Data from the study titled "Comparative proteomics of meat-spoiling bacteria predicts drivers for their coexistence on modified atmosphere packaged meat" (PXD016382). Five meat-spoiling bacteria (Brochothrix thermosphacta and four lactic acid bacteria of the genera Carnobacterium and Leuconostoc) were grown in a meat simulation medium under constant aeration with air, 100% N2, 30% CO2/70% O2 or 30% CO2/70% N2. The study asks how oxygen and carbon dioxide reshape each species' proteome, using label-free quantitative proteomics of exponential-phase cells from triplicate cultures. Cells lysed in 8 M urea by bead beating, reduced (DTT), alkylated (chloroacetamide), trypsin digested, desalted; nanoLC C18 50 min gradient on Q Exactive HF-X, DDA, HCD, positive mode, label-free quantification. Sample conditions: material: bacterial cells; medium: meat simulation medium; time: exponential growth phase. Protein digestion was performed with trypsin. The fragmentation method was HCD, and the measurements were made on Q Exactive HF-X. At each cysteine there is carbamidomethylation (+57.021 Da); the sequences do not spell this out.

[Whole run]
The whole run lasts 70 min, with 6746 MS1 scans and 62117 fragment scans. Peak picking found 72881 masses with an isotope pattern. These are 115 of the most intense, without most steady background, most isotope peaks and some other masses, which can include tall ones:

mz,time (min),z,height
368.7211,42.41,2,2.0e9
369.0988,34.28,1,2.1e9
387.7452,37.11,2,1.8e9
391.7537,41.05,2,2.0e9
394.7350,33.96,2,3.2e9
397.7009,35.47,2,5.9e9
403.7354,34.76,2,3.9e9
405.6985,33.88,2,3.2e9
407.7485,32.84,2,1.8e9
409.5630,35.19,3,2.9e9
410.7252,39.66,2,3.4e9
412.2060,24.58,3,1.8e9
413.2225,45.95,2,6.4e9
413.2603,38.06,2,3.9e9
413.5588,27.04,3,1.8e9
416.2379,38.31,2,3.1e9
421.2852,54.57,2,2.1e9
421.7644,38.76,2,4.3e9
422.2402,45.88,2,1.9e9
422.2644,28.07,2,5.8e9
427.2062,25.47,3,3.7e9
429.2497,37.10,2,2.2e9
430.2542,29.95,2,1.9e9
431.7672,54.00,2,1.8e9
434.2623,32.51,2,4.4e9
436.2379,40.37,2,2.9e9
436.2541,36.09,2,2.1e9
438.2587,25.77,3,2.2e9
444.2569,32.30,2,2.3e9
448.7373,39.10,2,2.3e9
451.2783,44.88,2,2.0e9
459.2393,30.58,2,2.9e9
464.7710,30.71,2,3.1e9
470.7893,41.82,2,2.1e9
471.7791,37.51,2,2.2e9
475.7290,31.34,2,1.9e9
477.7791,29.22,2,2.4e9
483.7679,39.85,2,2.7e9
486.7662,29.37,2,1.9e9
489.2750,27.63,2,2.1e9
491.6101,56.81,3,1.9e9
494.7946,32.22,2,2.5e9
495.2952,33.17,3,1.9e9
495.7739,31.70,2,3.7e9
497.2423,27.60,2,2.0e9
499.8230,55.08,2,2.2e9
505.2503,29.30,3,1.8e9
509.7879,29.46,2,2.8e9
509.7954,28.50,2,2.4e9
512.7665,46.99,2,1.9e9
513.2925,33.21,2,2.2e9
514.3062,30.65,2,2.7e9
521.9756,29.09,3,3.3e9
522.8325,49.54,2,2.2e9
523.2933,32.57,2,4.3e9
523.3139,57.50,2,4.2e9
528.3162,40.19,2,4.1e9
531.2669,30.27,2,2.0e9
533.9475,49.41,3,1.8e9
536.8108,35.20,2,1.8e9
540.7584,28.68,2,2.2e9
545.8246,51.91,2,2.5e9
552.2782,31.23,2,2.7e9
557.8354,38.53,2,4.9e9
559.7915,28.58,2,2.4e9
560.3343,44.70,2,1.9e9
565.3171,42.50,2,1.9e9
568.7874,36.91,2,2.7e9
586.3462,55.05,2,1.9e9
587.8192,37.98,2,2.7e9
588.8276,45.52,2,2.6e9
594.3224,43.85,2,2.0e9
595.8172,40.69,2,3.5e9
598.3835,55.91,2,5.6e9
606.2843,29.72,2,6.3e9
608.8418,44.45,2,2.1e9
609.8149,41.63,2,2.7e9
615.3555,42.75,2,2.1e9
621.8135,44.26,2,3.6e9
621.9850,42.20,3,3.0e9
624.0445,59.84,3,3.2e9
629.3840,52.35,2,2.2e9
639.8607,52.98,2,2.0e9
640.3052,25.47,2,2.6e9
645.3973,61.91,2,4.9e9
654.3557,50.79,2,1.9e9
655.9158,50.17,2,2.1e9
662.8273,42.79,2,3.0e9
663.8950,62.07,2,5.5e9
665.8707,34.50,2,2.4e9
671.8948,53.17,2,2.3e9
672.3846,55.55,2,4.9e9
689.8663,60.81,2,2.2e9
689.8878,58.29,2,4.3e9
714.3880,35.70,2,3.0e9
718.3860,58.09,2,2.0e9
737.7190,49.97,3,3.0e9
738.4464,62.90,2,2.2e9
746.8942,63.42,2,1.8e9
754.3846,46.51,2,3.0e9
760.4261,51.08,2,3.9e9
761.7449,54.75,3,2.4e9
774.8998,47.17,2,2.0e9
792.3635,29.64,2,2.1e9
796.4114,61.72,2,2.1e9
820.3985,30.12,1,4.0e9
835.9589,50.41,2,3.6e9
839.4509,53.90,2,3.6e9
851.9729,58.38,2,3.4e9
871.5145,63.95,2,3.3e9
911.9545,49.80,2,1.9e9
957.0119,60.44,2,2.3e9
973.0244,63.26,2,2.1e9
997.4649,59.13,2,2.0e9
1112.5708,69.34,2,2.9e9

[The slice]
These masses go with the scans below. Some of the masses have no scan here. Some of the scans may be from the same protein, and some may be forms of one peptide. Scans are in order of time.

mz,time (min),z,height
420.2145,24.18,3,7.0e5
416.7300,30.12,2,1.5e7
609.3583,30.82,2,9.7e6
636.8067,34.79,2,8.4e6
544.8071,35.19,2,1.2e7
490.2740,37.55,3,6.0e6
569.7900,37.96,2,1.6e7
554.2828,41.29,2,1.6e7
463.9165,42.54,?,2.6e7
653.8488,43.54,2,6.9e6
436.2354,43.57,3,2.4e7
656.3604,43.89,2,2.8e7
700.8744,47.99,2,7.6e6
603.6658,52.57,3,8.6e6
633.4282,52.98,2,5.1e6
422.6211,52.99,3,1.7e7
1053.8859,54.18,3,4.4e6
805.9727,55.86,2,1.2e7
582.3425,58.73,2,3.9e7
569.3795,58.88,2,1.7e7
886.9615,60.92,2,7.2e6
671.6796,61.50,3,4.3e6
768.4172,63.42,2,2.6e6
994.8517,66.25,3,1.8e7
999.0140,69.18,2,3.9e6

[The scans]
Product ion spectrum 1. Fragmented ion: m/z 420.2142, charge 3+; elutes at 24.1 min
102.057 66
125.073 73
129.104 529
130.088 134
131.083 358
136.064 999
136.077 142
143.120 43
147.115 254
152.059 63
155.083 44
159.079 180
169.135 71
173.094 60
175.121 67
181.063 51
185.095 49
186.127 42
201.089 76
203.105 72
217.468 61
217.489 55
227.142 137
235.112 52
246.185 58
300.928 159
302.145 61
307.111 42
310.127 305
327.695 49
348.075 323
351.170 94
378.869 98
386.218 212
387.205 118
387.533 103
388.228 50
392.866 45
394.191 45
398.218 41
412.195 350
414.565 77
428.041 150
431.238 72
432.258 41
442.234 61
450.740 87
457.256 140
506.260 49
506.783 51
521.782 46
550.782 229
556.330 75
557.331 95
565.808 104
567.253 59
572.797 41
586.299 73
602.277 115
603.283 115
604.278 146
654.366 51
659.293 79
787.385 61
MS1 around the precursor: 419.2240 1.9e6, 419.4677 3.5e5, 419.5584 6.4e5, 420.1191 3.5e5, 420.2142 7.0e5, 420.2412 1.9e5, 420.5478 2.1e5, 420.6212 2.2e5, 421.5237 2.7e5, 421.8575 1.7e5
Ion assignments:
| m/z | ion |
|---|---|
| 102.057 | imm E |
| 129.104 | y1-H2O |
| 130.088 | y1-NH3 |
| 131.083 | a2 |
| 147.115 | y1 |
| 159.079 | b2 |
| 450.740 | y7++ |
| 506.260 | y8-H2O++ |
| 550.782 | y9++ |
| 586.299 | y10++ |
| 659.293 | y5 |
| 787.385 | y6 |
Likeliest peptide: SAAEIKHDMEK 0.99
Probable co-eluting peptide: RPGSM(+15.99)GPVAPNR, 3+, precursor 418.89. Ions: y1 175.121, y3 386.218, b4 398.218, y4 457.256, y5 556.330, b6 602.277

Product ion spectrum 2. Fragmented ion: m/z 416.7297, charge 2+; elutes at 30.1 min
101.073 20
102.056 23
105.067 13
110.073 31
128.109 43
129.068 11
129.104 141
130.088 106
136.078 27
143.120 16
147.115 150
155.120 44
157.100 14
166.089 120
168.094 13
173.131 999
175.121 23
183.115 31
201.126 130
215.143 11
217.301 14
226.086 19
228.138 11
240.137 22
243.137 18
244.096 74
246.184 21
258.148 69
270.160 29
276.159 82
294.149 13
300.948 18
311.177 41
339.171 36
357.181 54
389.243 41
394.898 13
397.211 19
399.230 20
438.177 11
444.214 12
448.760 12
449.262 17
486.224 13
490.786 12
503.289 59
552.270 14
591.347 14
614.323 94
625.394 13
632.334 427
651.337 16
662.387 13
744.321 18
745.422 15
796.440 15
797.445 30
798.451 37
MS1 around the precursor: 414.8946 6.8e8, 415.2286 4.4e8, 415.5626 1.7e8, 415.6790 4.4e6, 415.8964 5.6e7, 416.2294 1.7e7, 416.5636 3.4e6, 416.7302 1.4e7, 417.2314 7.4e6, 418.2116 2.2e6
Ion assignments:
| m/z | ion |
|---|---|
| 102.056 | imm E |
| 129.104 | y1-H2O |
| 130.088 | y1-NH3 |
| 147.115 | y1 |
| 173.131 | a2 |
| 183.115 | b2-H2O |
| 201.126 | b2 |
| 215.143 | IE-CO internal |
| 226.086 | EN-H2O internal |
| 228.138 | NI internal |
| 243.137 | IE internal |
| 244.096 | EN internal |
| 258.148 | y2-H2O |
| 276.159 | y2 |
| 339.171 | IEN-H2O internal |
| 357.181 | IEN internal |
| 389.243 | y3 |
| 444.214 | b4 |
| 486.224 | ENIE internal |
| 503.289 | y4 |
| 614.323 | y5-H2O |
| 632.334 | y5 |
| 745.422 | y6 |
Likeliest peptide: SIENIEK 0.99

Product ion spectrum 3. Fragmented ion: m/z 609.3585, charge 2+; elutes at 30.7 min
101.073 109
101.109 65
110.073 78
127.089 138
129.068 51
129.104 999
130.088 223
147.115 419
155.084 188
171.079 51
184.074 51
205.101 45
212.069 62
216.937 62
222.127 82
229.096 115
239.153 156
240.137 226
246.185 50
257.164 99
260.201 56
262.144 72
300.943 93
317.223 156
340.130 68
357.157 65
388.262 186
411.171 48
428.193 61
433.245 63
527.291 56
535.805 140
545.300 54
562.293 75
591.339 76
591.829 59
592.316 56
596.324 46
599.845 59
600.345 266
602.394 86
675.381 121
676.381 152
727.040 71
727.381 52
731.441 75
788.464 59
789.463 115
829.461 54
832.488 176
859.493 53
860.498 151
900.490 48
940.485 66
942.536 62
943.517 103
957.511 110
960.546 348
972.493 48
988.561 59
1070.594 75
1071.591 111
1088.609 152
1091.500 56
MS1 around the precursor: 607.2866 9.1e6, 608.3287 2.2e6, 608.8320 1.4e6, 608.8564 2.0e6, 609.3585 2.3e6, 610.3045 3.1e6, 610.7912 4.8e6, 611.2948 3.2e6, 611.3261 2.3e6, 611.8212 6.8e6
Ion assignments:
| m/z | ion |
|---|---|
| 101.073 | imm Q |
| 101.109 | a1 |
| 129.068 | AG internal |
| 129.104 | y1-H2O |
| 130.088 | y1-NH3 |
| 147.115 | y1 |
| 239.153 | b2-H2O |
| 240.137 | b2-NH3 |
| 257.164 | b2 |
| 260.201 | y2 |
| 317.223 | y3 |
| 388.262 | y4 |
| 527.291 | b10-NH3++ |
| 535.805 | b10++ |
| 599.845 | p-H2O++ |
| 600.345 | p-NH3++ |
| 602.394 | y6 |
| 731.441 | y7 |
| 829.461 | b7 |
| 832.488 | y8 |
| 900.490 | b8 |
| 940.485 | b9-NH3 |
| 942.536 | y9-H2O |
| 943.517 | y9-NH3 |
| 957.511 | b9 |
| 960.546 | y9 |
| 1070.594 | b10 |
| 1071.591 | y10-NH3 |
| 1088.609 | y10 |
Likeliest peptide: KQQTETIAGIK as its M+1 isotope 0.99

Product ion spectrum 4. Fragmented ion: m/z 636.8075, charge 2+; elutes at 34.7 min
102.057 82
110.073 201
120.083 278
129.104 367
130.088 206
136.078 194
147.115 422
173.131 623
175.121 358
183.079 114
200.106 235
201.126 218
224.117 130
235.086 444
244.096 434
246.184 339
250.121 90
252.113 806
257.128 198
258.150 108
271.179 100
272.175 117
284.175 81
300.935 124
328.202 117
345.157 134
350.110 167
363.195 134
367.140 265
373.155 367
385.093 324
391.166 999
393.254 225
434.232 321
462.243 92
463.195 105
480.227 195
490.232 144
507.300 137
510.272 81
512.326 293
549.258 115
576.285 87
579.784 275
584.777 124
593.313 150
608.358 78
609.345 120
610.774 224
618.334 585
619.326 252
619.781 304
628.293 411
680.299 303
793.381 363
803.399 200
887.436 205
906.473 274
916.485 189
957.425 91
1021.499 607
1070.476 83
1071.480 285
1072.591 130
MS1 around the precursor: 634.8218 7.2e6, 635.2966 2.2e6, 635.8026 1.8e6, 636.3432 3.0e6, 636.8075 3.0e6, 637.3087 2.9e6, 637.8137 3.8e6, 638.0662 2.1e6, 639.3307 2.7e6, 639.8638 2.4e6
Ion assignments:
| m/z | ion |
|---|---|
| 102.057 | imm E |
| 110.073 | imm H |
| 129.104 | y1-H2O |
| 130.088 | y1-NH3 |
| 147.115 | y1 |
| 224.117 | a2 |
| 235.086 | b2-NH3 |
| 252.113 | b2 |
| 258.150 | y2-H2O |
| 350.110 | b3-NH3 |
| 363.195 | y3 |
| 367.140 | b3 |
| 434.232 | y4 |
| 463.195 | b4-NH3 |
| 480.227 | b4 |
| 549.258 | y5 |
| 576.285 | b5-NH3 |
| 579.784 | y10++ |
| 593.313 | b5 |
| 628.293 | p-NH3++ |
| 680.299 | y6 |
| 793.381 | y7 |
| 906.473 | y8 |
| 1021.499 | y9 |
Likeliest peptide: NHDLIMDASEK 0.99

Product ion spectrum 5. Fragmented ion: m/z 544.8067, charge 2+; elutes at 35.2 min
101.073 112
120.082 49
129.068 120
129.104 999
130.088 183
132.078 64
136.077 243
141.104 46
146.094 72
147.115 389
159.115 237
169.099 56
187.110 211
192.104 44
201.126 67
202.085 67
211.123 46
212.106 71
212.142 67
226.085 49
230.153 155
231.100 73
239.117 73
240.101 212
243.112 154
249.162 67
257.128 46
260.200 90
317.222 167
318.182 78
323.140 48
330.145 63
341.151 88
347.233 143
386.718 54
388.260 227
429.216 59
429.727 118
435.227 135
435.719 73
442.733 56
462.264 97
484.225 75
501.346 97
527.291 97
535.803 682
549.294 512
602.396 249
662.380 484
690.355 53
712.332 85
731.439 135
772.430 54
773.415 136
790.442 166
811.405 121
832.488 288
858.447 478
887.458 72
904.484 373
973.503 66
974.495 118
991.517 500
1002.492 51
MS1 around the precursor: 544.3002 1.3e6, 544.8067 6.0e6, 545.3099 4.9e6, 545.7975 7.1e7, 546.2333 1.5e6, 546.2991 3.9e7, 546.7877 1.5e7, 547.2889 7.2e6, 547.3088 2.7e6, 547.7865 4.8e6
Ion assignments:
| m/z | ion |
|---|---|
| 101.073 | a1 |
| 129.104 | y1-H2O |
| 130.088 | y1-NH3 |
| 147.115 | y1 |
| 239.117 | b2-H2O |
| 240.101 | b2-NH3 |
| 257.128 | b2 |
| 260.200 | y2 |
| 317.222 | y3 |
| 341.151 | b3-NH3 |
| 388.260 | y4 |
| 501.346 | y5 |
| 535.803 | p-H2O++ |
| 602.396 | y6 |
| 731.439 | y7 |
| 811.405 | b8-H2O |
| 832.488 | y8 |
Likeliest peptide: QQTETIAGIK 0.99

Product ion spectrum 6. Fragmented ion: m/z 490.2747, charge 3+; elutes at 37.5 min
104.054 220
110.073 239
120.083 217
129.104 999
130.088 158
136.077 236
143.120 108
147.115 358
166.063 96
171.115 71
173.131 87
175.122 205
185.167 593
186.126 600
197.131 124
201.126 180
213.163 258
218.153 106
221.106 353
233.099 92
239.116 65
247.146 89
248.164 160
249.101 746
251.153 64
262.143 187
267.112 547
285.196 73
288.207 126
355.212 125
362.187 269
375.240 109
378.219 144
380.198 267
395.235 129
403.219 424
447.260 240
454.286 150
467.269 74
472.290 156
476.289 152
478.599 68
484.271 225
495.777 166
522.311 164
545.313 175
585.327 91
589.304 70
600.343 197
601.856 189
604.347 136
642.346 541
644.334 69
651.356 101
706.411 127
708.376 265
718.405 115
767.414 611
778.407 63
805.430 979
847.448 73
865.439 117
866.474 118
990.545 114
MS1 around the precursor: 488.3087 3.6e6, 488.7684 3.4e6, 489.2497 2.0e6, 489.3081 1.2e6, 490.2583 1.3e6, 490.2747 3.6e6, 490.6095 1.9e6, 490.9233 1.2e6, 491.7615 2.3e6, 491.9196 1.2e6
Ion assignments:
| m/z | ion |
|---|---|
| 110.073 | imm H |
| 120.083 | imm F |
| 175.122 | y1 |
| 239.116 | a2 |
| 249.101 | b2-H2O |
| 267.112 | b2 |
| 285.196 | VGK internal |
| 288.207 | y2 |
| 362.187 | b3-H2O |
| 375.240 | y3 |
| 380.198 | b3 |
| 403.219 | y7++ |
| 447.260 | y12+++ |
| 467.269 | y8++ |
| 484.271 | p-H2O+++ |
| 495.777 | y9++ |
| 522.311 | y4 |
| 545.313 | y10++ |
| 601.856 | y11++ |
| 651.356 | y5 |
| 708.376 | y6 |
| 805.430 | y7 |
| 990.545 | y9 |
Likeliest peptide: EHLVGKPGEFSIR 0.99

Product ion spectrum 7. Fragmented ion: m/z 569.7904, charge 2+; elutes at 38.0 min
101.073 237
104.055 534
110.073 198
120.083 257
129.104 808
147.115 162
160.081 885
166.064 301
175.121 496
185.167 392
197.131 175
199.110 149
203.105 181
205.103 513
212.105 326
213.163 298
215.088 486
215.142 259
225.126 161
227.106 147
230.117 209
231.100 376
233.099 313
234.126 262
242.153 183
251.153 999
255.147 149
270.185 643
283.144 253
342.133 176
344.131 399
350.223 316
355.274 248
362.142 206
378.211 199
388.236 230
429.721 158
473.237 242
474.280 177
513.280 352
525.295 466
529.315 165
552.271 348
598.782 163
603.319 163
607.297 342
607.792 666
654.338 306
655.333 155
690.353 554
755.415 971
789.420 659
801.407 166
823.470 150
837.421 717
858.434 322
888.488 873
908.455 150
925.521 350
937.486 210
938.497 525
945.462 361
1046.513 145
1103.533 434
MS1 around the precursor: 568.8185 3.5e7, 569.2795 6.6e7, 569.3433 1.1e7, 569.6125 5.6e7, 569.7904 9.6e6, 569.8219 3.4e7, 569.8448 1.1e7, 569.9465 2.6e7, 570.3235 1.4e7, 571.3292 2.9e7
Ion assignments:
| m/z | ion |
|---|---|
| 101.073 | a2 |
| 120.083 | imm F |
| 175.121 | y1 |
| 212.105 | b3-H2O |
| 230.117 | b3 |
| 283.144 | b4-H2O |
| 603.319 | y5 |
| 690.353 | y6 |
| 837.421 | y7 |
| 908.455 | y8 |
Likeliest peptide: GATAFSEAVER as its M+1 isotope 0.99

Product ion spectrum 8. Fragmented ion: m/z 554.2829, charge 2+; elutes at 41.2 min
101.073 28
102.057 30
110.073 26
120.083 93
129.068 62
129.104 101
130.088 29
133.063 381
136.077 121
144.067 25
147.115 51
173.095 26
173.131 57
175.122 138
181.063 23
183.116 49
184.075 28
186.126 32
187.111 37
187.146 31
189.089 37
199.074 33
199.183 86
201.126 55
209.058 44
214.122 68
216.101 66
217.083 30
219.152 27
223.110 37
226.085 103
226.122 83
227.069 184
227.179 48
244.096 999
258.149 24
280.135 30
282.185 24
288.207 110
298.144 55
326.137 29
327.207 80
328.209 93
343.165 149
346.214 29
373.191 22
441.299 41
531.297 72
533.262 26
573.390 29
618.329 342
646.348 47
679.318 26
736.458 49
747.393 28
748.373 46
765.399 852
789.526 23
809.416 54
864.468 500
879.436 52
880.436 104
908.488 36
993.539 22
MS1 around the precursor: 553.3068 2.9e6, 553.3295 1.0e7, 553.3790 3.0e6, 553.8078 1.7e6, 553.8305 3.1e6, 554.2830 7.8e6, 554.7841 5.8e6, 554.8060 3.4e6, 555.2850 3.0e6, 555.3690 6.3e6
Ion assignments:
| m/z | ion |
|---|---|
| 101.073 | imm Q |
| 102.057 | imm E |
| 120.083 | imm F |
| 175.122 | y1 |
| 216.101 | a2 |
| 226.085 | b2-H2O |
| 227.069 | b2-NH3 |
| 244.096 | b2 |
| 288.207 | y2 |
| 326.137 | b3-NH3 |
| 343.165 | b3 |
| 531.297 | y4 |
| 618.329 | y5 |
| 747.393 | y6-H2O |
| 748.373 | y6-NH3 |
| 765.399 | y6 |
| 864.468 | y7 |
Likeliest peptide: DQVFSNELR 0.99

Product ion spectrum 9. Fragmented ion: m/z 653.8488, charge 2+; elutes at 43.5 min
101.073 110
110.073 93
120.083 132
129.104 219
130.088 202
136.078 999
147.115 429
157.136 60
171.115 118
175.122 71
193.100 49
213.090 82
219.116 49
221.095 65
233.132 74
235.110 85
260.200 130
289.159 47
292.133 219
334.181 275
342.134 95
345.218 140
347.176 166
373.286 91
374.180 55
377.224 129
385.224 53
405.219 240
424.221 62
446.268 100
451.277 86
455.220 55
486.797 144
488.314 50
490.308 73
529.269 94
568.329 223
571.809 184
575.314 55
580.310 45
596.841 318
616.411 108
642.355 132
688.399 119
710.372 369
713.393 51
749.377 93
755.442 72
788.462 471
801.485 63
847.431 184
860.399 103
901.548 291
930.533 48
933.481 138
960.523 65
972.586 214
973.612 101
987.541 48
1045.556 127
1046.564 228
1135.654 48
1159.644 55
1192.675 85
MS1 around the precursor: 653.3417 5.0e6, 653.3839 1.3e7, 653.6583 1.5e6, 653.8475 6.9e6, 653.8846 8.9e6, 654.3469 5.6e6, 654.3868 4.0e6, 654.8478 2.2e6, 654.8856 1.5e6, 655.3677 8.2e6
Ion assignments:
| m/z | ion |
|---|---|
| 101.073 | imm Q |
| 110.073 | imm H |
| 120.083 | imm F |
| 136.078 | imm Y |
| 175.122 | y1 |
| 219.116 | b2 |
| 347.176 | b3 |
| 424.221 | y6++ |
| 580.310 | y9++ |
| 710.372 | y5 |
| 847.431 | y6 |
| 960.523 | y7 |
Likeliest peptide: FAQIHPFQYR 0.99
Probable co-eluting peptide: IGYALGDKDIIK, 2+, precursor 653.38. Ions: y1 147.115, b2 171.115, y2 260.200, b3 334.181, y3 373.286, b4 405.219, y4 488.314, y5 616.411, y7 788.462, y8 901.548, b9 933.481, y9 972.586, b10 1046.564, y10 1135.654, y11 1192.675

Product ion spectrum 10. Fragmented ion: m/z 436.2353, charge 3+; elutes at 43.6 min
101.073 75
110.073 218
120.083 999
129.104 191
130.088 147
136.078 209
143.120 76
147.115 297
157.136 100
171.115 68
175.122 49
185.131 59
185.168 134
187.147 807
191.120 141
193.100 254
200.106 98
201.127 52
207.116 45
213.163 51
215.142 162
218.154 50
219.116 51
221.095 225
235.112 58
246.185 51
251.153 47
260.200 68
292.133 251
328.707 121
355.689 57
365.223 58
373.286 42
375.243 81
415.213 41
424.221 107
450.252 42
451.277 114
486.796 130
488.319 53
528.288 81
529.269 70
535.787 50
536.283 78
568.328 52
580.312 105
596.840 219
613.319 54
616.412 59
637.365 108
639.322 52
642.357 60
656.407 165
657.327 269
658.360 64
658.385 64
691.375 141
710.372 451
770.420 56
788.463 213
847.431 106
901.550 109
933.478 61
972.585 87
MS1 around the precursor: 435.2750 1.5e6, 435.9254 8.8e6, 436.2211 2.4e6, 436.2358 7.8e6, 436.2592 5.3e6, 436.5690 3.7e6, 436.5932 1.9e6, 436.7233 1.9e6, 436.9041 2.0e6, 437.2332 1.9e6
The same neutral mass as scan 9, at another charge and at about the same time. Recurring here: scan 9's b2, y1, y5, y6, y6++ and y9++.
Ion assignments:
| m/z | ion |
|---|---|
| 101.073 | imm Q |
| 110.073 | imm H |
| 120.083 | imm F |
| 136.078 | imm Y |
| 175.122 | y1 |
| 191.120 | a2 |
| 219.116 | b2 |
| 355.689 | y5++ |
| 424.221 | y6++ |
| 450.252 | AQIH internal |
| 536.283 | y8-NH3++ |
| 580.312 | y9++ |
| 613.319 | y4 |
| 710.372 | y5 |
| 847.431 | y6 |
Likeliest peptide: FAQIHPFQYR 0.99
Probable co-eluting peptide: IGYALGDKDIIK, 3+, precursor 435.93. Ions: y1 147.115, b2 171.115, y2 260.200, y3 373.286, y4 488.319, y5 616.412, y7 788.463, y8 901.550, b9 933.478, y9 972.585

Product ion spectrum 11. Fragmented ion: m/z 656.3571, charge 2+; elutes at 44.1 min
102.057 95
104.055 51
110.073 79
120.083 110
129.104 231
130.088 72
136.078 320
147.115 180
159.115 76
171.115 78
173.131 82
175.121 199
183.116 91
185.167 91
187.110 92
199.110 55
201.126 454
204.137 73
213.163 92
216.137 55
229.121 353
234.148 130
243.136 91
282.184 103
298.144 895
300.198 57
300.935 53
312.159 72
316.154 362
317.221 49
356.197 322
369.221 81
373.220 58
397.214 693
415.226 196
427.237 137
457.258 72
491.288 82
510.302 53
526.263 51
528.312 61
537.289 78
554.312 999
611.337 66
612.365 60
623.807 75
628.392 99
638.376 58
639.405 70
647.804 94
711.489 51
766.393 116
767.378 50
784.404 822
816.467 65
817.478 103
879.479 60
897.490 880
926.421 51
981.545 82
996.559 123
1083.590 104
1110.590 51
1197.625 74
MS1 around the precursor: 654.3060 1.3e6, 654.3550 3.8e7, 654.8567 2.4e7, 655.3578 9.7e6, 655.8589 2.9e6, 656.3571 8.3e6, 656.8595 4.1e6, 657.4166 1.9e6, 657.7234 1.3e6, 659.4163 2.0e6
Ion assignments:
| m/z | ion |
|---|---|
| 102.057 | imm E |
| 159.115 | SV-CO internal |
| 171.115 | TP-CO internal |
| 175.121 | y1 |
| 185.167 | VI-CO internal |
| 187.110 | SV internal |
| 199.110 | TP internal |
| 201.126 | a2 |
| 213.163 | VI internal |
| 229.121 | b2 |
| 243.136 | IE internal |
| 282.184 | LSV-H2O internal |
| 298.144 | b3-H2O |
| 300.198 | LSV internal |
| 316.154 | b3 |
| 397.214 | b4-H2O |
| 415.226 | b4 |
| 457.258 | y4 |
| 510.302 | b5-H2O |
| 528.312 | b5 |
| 537.289 | y5-NH3 |
| 554.312 | y5 |
| 766.393 | y7-H2O |
| 767.378 | y7-NH3 |
| 784.404 | y7 |
| 879.479 | y8-H2O |
| 897.490 | y8 |
| 996.559 | y9 |
| 1083.590 | y10 |
Likeliest peptide: DLSVIETPPANR 0.99

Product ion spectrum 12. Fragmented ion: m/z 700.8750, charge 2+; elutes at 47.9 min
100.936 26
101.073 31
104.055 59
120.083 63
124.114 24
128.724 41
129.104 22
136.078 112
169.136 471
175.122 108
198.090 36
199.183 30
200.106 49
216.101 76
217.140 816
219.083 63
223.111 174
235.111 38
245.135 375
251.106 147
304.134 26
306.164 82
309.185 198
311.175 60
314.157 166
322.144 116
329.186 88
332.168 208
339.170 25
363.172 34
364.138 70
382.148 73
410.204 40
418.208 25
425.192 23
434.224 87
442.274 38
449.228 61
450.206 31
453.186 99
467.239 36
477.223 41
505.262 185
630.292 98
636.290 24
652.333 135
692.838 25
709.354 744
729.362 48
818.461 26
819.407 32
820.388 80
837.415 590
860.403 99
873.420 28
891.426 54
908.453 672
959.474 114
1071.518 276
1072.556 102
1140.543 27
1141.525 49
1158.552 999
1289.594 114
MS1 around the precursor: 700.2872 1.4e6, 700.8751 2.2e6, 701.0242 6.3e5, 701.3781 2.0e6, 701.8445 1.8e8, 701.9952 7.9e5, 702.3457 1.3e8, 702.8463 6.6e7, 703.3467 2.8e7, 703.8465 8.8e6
Ion assignments:
| m/z | ion |
|---|---|
| 104.055 | imm M |
| 175.122 | y1 |
| 198.090 | b2-H2O |
| 216.101 | b2 |
| 311.175 | b3-H2O |
| 329.186 | b3 |
| 418.208 | y3 |
| 442.274 | b4 |
| 630.292 | y5 |
| 729.362 | y6 |
| 860.403 | y7 |
| 959.474 | y8 |
| 1072.556 | y9 |
Likeliest peptide: NTIIVMVPDNER 0.90
Probable co-eluting peptide: IMSYAQGFAQMR, 2+, precursor 701.84. Ions: b2 245.135, y2 306.164, b3 332.168, y3 434.224, y4 505.262, y5 652.333, y6 709.354, y7 837.415, y8 908.453, y9 1071.518, y10 1158.552, y11 1289.594

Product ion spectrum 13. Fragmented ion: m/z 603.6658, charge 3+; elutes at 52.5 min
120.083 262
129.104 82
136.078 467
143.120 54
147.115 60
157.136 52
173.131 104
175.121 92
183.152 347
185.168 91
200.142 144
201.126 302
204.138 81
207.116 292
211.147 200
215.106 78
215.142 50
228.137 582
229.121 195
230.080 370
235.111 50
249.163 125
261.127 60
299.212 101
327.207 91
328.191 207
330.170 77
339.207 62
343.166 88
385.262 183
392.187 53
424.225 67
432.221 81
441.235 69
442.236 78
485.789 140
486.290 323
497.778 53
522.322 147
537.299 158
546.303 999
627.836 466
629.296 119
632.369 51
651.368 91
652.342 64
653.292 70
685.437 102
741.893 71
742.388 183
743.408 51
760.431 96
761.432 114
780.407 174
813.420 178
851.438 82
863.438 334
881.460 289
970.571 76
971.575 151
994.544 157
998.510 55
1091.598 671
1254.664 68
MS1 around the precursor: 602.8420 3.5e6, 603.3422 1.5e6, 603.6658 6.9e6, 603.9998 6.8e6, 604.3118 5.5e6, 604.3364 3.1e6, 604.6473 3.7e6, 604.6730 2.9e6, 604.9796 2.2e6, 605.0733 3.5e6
Ion assignments:
| m/z | ion |
|---|---|
| 136.078 | imm Y |
| 175.121 | y1 |
| 183.152 | PL-CO internal |
| 200.142 | a3 |
| 201.126 | DI-CO internal |
| 211.147 | PL internal |
| 215.106 | VD internal |
| 215.142 | LT internal |
| 228.137 | b3 |
| 229.121 | DI internal |
| 261.127 | YP internal |
| 299.212 | a4 |
| 327.207 | b4 |
| 328.191 | IVD internal |
| 385.262 | y3 |
| 392.187 | DIY internal |
| 424.225 | b5-H2O |
| 441.235 | y7++ |
| 442.236 | b5 |
| 497.778 | y8++ |
| 522.322 | y4 |
| 537.299 | y9-H2O++ |
| 546.303 | y9++ |
| 627.836 | y10++ |
| 651.368 | y5 |
| 741.893 | y12++ |
| 780.407 | y6 |
| 881.460 | y7 |
| 994.544 | y8 |
| 1091.598 | y9 |
| 1254.664 | y10 |
Likeliest peptide: GGIVDIYPLTEEHPIR 0.99

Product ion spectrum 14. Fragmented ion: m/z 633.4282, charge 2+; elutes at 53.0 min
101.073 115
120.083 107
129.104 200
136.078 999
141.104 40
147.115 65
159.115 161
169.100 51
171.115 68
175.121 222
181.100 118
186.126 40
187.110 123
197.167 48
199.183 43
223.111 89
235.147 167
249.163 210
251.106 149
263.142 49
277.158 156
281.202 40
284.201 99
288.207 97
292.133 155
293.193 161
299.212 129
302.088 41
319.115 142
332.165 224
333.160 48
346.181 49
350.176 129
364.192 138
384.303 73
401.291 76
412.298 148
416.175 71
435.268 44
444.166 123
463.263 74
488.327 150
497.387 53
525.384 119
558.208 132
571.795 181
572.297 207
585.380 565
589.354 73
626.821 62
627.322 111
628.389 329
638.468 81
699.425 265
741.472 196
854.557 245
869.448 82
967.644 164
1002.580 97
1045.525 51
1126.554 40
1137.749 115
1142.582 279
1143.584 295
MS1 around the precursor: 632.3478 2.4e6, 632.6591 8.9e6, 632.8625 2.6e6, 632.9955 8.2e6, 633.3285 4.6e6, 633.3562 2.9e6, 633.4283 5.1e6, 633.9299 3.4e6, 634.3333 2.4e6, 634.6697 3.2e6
Ion assignments:
| m/z | ion |
|---|---|
| 169.100 | b2-NH3 |
| 175.121 | y1 |
| 186.126 | b2 |
| 281.202 | b3-H2O |
| 284.201 | GII internal |
| 299.212 | b3 |
| 384.303 | a4 |
| 412.298 | b4 |
| 488.327 | b10-NH3++ |
| 497.387 | a5 |
| 525.384 | b5 |
| 628.389 | y6 |
| 638.468 | b6 |
| 741.472 | y7 |
| 854.557 | y8 |
| 967.644 | y9 |
| 1137.749 | y11 |
Likeliest peptide: KGIIIIPLSGVR 0.99

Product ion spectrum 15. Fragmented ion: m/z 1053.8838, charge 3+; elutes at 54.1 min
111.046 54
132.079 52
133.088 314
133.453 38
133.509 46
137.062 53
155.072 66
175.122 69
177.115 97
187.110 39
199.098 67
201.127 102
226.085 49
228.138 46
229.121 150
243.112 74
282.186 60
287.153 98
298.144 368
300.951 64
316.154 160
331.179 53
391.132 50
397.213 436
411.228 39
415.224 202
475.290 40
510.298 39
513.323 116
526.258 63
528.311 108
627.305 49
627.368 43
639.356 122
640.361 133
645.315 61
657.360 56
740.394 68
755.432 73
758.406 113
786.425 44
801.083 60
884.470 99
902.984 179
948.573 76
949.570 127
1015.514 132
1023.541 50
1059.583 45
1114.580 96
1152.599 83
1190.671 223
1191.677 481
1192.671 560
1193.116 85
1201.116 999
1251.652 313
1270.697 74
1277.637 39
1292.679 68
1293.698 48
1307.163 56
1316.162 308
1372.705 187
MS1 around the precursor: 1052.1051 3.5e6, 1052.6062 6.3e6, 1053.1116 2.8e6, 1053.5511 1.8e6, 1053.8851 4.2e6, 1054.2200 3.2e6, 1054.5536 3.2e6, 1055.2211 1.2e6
Ion assignments:
| m/z | ion |
|---|---|
| 175.122 | y1 |
| 187.110 | SV internal |
| 201.127 | a2 |
| 228.138 | VQ internal |
| 229.121 | b2 |
| 243.112 | QN internal |
| 298.144 | b3-H2O |
| 316.154 | b3 |
| 397.213 | b4-H2O |
| 415.224 | b4 |
| 510.298 | b5-H2O |
| 513.323 | y5 |
| 528.311 | b5 |
| 627.368 | y6 |
| 657.360 | b6 |
| 740.394 | b7-H2O |
| 755.432 | y7 |
| 758.406 | b7 |
| 884.470 | y8 |
| 1015.514 | y9 |
| 1023.541 | b10 |
| 1114.580 | y10 |
| 1152.599 | y20++ |
| 1201.116 | y21++ |
| 1251.652 | y22++ |
| 1277.637 | y11 |
| 1293.698 | b12 |
| 1307.163 | y23-H2O++ |
| 1316.162 | y23++ |
| 1372.705 | y24++ |
Likeliest peptide: DLSVIETPPANRYPVQTYVMEQNPGAIR as its M+1 isotope 0.99

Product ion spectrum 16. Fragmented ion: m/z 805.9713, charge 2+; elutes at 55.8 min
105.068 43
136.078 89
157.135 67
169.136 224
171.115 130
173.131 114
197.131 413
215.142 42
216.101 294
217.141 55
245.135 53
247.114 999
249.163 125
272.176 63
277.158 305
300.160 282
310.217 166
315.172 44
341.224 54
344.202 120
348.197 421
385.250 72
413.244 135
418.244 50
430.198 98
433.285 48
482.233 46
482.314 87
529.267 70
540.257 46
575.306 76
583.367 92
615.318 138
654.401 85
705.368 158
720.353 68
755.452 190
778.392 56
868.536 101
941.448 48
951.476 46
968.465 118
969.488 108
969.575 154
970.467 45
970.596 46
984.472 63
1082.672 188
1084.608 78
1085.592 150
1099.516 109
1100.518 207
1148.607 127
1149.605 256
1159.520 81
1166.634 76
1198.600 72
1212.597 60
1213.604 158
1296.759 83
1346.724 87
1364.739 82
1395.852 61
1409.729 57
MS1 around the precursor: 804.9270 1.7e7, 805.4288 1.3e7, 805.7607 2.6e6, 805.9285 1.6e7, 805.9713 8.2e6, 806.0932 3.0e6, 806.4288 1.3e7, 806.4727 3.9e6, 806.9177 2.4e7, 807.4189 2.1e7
Ion assignments:
| m/z | ion |
|---|---|
| 216.101 | b2 |
| 272.176 | y2 |
| 315.172 | b3 |
| 430.198 | b4 |
| 482.314 | y4 |
| 529.267 | b5 |
| 583.367 | y5 |
| 654.401 | y6 |
| 755.452 | y7 |
| 868.536 | y8 |
| 969.575 | y9 |
| 1082.672 | y10 |
| 1296.759 | y12 |
| 1395.852 | y13 |
Likeliest peptide: SQVDVLTLTATPIPR 0.99
Probable co-eluting peptide: GLLGLSMYYPQNEK, 2+, precursor 806.92. Ions: b2 171.115, b4 341.224, y5 615.318, y7 941.448, y9 1159.520

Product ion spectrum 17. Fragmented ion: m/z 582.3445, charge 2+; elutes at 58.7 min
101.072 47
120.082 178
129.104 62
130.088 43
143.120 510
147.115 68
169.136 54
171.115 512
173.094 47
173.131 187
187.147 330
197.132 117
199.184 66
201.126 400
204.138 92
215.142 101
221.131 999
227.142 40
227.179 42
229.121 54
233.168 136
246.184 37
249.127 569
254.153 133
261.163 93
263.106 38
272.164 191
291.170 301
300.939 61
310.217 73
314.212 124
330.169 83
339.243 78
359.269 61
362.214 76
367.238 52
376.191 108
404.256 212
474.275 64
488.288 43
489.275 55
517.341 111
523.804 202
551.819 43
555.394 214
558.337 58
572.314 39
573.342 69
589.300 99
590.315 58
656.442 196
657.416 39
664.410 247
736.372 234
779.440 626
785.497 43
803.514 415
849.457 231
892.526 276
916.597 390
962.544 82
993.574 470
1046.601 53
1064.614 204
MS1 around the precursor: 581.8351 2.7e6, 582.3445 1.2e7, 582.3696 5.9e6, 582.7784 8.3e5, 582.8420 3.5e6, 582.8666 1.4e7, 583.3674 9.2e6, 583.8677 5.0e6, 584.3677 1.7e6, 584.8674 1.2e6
Ion assignments:
| m/z | ion |
|---|---|
| 120.082 | imm F |
| 129.104 | y1-H2O |
| 130.088 | y1-NH3 |
| 143.120 | a2 |
| 147.115 | y1 |
| 171.115 | b2 |
| 173.094 | AT internal |
| 173.131 | LS-CO internal |
| 187.147 | TL-CO internal |
| 197.132 | TL-H2O internal |
| 199.184 | LL-CO internal |
| 201.126 | LS internal |
| 204.138 | y2 |
| 215.142 | TL internal |
| 227.179 | LL internal |
| 229.121 | LD internal |
| 233.168 | FL-CO internal |
| 254.153 | b3-H2O |
| 261.163 | FL internal |
| 263.106 | DF internal |
| 272.164 | b3 |
| 291.170 | y3 |
| 314.212 | LLS internal |
| 330.169 | TLD internal |
| 367.238 | b4-H2O |
| 376.191 | LDF internal |
| 404.256 | y4 |
| 488.288 | y9-H2O++ |
| 489.275 | LDFL internal |
| 517.341 | y5 |
| 523.804 | y10-H2O++ |
| 573.342 | p-H2O++ |
| 664.410 | y6 |
| 779.440 | y7 |
| 892.526 | y8 |
| 993.574 | y9 |
| 1046.601 | y10-H2O |
| 1064.614 | y10 |
Likeliest peptide: VATLDFLLSGK 0.99

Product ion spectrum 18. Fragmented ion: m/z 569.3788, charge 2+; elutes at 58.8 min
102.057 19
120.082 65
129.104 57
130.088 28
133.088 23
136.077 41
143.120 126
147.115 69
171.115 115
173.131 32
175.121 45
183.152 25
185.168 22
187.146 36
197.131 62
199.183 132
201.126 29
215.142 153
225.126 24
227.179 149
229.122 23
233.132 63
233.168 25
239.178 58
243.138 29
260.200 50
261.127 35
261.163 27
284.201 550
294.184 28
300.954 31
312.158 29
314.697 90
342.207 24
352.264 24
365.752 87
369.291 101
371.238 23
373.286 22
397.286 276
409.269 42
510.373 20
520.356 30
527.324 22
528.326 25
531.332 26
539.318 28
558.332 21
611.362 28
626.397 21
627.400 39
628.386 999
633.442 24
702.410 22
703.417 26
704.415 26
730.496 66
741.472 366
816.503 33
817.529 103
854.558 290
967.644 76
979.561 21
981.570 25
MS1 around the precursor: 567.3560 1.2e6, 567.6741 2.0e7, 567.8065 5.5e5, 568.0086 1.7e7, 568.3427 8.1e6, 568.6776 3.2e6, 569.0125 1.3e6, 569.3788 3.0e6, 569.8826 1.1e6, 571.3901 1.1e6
Against scan 14, the neutral mass is about 128.10 Da lighter. Recurring here: scan 14's y1, y6, y7, y8 and y9. Moved by the same mass: scan 14's b3 to 171.115 (b2 here), b4 to 284.201 (b3 here), b5 to 397.286 (b4 here), b6 to 510.373 (b5 here).
Ion assignments:
| m/z | ion |
|---|---|
| 143.120 | a2 |
| 171.115 | b2 |
| 173.131 | LS-CO internal |
| 175.121 | y1 |
| 199.183 | II-CO internal |
| 201.126 | LS internal |
| 227.179 | II internal |
| 284.201 | b3 |
| 314.697 | y6++ |
| 369.291 | a4 |
| 371.238 | y7++ |
| 397.286 | b4 |
| 510.373 | b5 |
| 531.332 | y5 |
| 611.362 | y6-NH3 |
| 628.386 | y6 |
| 741.472 | y7 |
| 854.558 | y8 |
| 967.644 | y9 |
Likeliest peptide: GIIIIPLSGVR 0.99

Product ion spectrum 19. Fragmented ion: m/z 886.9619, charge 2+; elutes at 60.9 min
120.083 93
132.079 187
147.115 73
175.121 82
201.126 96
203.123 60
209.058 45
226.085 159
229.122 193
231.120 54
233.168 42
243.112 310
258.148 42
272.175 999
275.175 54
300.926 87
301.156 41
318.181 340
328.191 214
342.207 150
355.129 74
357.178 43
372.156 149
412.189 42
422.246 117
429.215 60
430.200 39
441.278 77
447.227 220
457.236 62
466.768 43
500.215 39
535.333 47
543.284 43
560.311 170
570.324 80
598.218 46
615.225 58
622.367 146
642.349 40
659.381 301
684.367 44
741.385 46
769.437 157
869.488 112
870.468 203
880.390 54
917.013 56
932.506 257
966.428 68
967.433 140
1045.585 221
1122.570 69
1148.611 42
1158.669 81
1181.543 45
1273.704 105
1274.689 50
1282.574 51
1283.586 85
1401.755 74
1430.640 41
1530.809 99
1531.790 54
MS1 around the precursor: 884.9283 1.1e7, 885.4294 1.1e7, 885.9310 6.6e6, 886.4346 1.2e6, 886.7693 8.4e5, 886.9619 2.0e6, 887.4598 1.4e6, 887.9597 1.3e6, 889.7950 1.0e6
Ion assignments:
| m/z | ion |
|---|---|
| 120.083 | imm F |
| 147.115 | y1 |
| 226.085 | b2-NH3 |
| 243.112 | b2 |
| 258.148 | y2-NH3 |
| 275.175 | y2 |
| 342.207 | DIL internal |
| 355.129 | b3-NH3 |
| 372.156 | b3 |
| 422.246 | y3 |
| 500.215 | b4 |
| 535.333 | y4 |
| 598.218 | b5-NH3 |
| 622.367 | y5 |
| 769.437 | y6 |
| 932.506 | y7 |
| 1045.585 | y8 |
| 1158.669 | y9 |
| 1273.704 | y10 |
| 1401.755 | y11 |
| 1530.809 | y12 |
Likeliest peptide: NQEQDILYFSLFQK 0.99

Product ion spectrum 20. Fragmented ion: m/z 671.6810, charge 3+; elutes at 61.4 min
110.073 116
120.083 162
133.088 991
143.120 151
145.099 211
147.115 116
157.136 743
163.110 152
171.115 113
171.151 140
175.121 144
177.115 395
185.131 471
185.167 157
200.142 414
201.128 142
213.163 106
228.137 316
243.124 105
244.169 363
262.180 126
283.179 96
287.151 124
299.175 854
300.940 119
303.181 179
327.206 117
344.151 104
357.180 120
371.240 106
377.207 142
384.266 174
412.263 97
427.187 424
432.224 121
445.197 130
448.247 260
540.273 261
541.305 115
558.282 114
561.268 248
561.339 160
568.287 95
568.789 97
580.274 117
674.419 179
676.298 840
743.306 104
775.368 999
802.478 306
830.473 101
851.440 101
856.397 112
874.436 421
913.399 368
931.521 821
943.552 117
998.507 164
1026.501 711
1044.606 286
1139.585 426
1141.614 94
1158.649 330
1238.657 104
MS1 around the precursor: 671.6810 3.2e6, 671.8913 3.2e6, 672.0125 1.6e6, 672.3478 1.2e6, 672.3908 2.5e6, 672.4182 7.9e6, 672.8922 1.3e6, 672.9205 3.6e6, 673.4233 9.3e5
Ion assignments:
| m/z | ion |
|---|---|
| 110.073 | imm H |
| 120.083 | imm F |
| 175.121 | y1 |
| 201.128 | a2 |
| 303.181 | y2 |
| 344.151 | b3 |
| 432.224 | y3 |
| 561.268 | y4 |
| 676.298 | y5 |
| 743.306 | b6 |
| 775.368 | y6 |
| 856.397 | b7 |
| 874.436 | y7 |
| 998.507 | a9 |
| 1026.501 | b9 |
| 1139.585 | b10 |
| 1238.657 | b11 |
Likeliest peptide: DIDFHDLGLLVVDEEQR 0.99

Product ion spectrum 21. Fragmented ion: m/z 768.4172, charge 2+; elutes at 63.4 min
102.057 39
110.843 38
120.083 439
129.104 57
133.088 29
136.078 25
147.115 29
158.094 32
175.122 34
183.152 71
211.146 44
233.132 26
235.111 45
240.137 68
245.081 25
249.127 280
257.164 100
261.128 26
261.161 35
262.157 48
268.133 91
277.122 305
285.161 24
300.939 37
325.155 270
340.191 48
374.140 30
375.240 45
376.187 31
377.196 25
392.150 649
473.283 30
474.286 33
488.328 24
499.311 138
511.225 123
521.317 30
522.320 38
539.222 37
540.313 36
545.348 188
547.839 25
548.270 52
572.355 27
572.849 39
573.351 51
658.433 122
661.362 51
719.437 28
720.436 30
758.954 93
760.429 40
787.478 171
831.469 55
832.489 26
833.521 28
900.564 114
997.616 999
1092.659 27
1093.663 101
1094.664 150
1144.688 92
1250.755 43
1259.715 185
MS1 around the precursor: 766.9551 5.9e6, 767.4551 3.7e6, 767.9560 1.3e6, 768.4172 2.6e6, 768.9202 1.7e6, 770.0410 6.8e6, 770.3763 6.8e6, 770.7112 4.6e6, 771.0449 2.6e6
Ion assignments:
| m/z | ion |
|---|---|
| 102.057 | imm E |
| 120.083 | imm F |
| 158.094 | y1-NH3 |
| 175.122 | y1 |
| 183.152 | PI-CO internal |
| 211.146 | PI internal |
| 245.081 | ED internal |
| 249.127 | a2 |
| 262.157 | y2 |
| 277.122 | b2 |
| 340.191 | PIE internal |
| 374.140 | b3-H2O |
| 375.240 | y3 |
| 392.150 | b3 |
| 488.328 | y4 |
| 499.311 | y9++ |
| 511.225 | a4 |
| 539.222 | b4 |
| 545.348 | y5 |
| 572.849 | y10++ |
| 573.351 | y10++ isotope |
| 658.433 | y6 |
| 787.478 | y7 |
| 900.564 | y8 |
| 997.616 | y9 |
| 1144.688 | y10 |
| 1259.715 | y11 |
Likeliest peptide: FEDFPIEIGLLSR 0.99

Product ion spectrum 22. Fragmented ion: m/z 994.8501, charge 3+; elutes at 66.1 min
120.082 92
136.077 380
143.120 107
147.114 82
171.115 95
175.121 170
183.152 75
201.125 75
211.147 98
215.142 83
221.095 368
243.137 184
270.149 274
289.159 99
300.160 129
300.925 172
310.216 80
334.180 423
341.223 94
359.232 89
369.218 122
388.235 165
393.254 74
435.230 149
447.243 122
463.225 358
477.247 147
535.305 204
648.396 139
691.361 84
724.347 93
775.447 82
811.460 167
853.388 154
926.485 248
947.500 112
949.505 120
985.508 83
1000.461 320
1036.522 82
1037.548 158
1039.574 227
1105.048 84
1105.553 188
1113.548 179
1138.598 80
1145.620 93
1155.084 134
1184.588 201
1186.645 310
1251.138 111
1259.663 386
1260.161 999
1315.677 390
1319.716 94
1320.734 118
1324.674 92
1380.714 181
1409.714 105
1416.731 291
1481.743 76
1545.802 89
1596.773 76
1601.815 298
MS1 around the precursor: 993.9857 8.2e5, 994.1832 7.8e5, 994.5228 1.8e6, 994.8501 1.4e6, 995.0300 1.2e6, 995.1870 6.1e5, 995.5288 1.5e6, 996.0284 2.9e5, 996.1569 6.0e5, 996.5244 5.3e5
Ion assignments: no ion series assigned
Likeliest peptide: none found

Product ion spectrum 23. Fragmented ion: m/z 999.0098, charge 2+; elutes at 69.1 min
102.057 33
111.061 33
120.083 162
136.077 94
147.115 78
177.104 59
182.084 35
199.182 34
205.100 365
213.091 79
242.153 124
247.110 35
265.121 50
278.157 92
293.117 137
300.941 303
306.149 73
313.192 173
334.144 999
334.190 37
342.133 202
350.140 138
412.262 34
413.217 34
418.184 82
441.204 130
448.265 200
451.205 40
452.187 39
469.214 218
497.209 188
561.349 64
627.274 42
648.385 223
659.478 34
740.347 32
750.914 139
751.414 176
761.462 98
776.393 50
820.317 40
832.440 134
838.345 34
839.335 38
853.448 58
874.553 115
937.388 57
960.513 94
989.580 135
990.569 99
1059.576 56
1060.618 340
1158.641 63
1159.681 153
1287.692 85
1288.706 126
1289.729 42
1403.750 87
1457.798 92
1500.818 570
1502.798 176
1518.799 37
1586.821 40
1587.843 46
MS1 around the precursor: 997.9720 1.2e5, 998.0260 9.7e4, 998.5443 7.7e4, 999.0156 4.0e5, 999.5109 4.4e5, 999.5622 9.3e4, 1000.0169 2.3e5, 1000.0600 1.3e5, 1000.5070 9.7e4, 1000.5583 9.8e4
Ion assignments:
| m/z | ion |
|---|---|
| 102.057 | imm E |
| 120.083 | imm F |
| 136.077 | imm Y |
| 147.115 | y1 |
| 177.104 | a2 |
| 205.100 | b2 |
| 213.091 | PD internal |
| 265.121 | EY-CO internal |
| 278.157 | y2 |
| 293.117 | EY internal |
| 306.149 | a3 |
| 334.144 | b3 |
| 342.133 | PDE internal |
| 350.140 | GEY internal |
| 441.204 | PDEV internal |
| 448.265 | y4 |
| 469.214 | a4 |
| 497.209 | b4 |
| 561.349 | y5 |
| 648.385 | y6 |
| 750.914 | y14++ |
| 751.414 | y14++ isotope |
| 761.462 | y7 |
| 820.317 | b7-H2O |
| 832.440 | y15++ |
| 838.345 | b7 |
| 874.553 | y8 |
| 937.388 | b8 |
| 989.580 | y9 |
| 1060.618 | y10 |
| 1159.681 | y11 |
| 1403.750 | y13 |
| 1500.818 | y14 |
Likeliest peptide: FGEYPDEVADLLSIGLMK 0.90
Probable co-eluting peptide: IQAVEGIEVVAINDLTDAK, 2+, precursor 999.56. Ions: b2 242.153, b3 313.192, b4 412.262, y7 776.393, y9 960.513, y10 1059.576, y12 1287.692, y14 1457.798

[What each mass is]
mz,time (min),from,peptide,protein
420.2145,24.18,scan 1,SAAEIKHDMEK,mfd
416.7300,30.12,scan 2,SIENIEK,mfd
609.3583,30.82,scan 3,KQQTETIAGIK as its M+1 isotope,mfd
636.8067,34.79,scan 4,NHDLIMDASEK,mfd
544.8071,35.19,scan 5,QQTETIAGIK,mfd
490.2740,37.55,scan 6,EHLVGKPGEFSIR,mfd
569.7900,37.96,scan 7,GATAFSEAVER as its M+1 isotope,a variant or close relative of mfd
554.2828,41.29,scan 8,DQVFSNELR,mfd
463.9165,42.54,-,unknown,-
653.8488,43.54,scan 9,FAQIHPFQYR,mfd
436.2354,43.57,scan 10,FAQIHPFQYR,mfd
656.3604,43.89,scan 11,DLSVIETPPANR,mfd
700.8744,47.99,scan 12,NTIIVMVPDNER,mfd
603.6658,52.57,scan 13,GGIVDIYPLTEEHPIR,mfd
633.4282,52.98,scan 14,KGIIIIPLSGVR,mfd
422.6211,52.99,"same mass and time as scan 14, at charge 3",KGIIIIPLSGVR,mfd
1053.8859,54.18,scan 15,DLSVIETPPANRYPVQTYVMEQNPGAIR as its M+1 isotope,mfd
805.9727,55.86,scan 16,SQVDVLTLTATPIPR,mfd
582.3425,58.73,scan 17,VATLDFLLSGK,mfd
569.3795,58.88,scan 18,GIIIIPLSGVR,mfd
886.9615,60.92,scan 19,NQEQDILYFSLFQK,mfd
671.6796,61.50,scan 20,DIDFHDLGLLVVDEEQR,mfd
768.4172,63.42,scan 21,FEDFPIEIGLLSR,mfd
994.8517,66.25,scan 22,unknown,-
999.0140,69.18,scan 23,FGEYPDEVADLLSIGLMK,a variant or close relative of mfd

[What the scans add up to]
- Scans 1, 2, 3, 4, 5, 6, 7, 8, 9, 10, 11, 12, 13, 14, 15, 16, 17, 18, 19, 20, 21 and 23: 21 peptides of Transcription-repair-coupling factor (mfd, A0AAW8R9C1) or of its close relatives.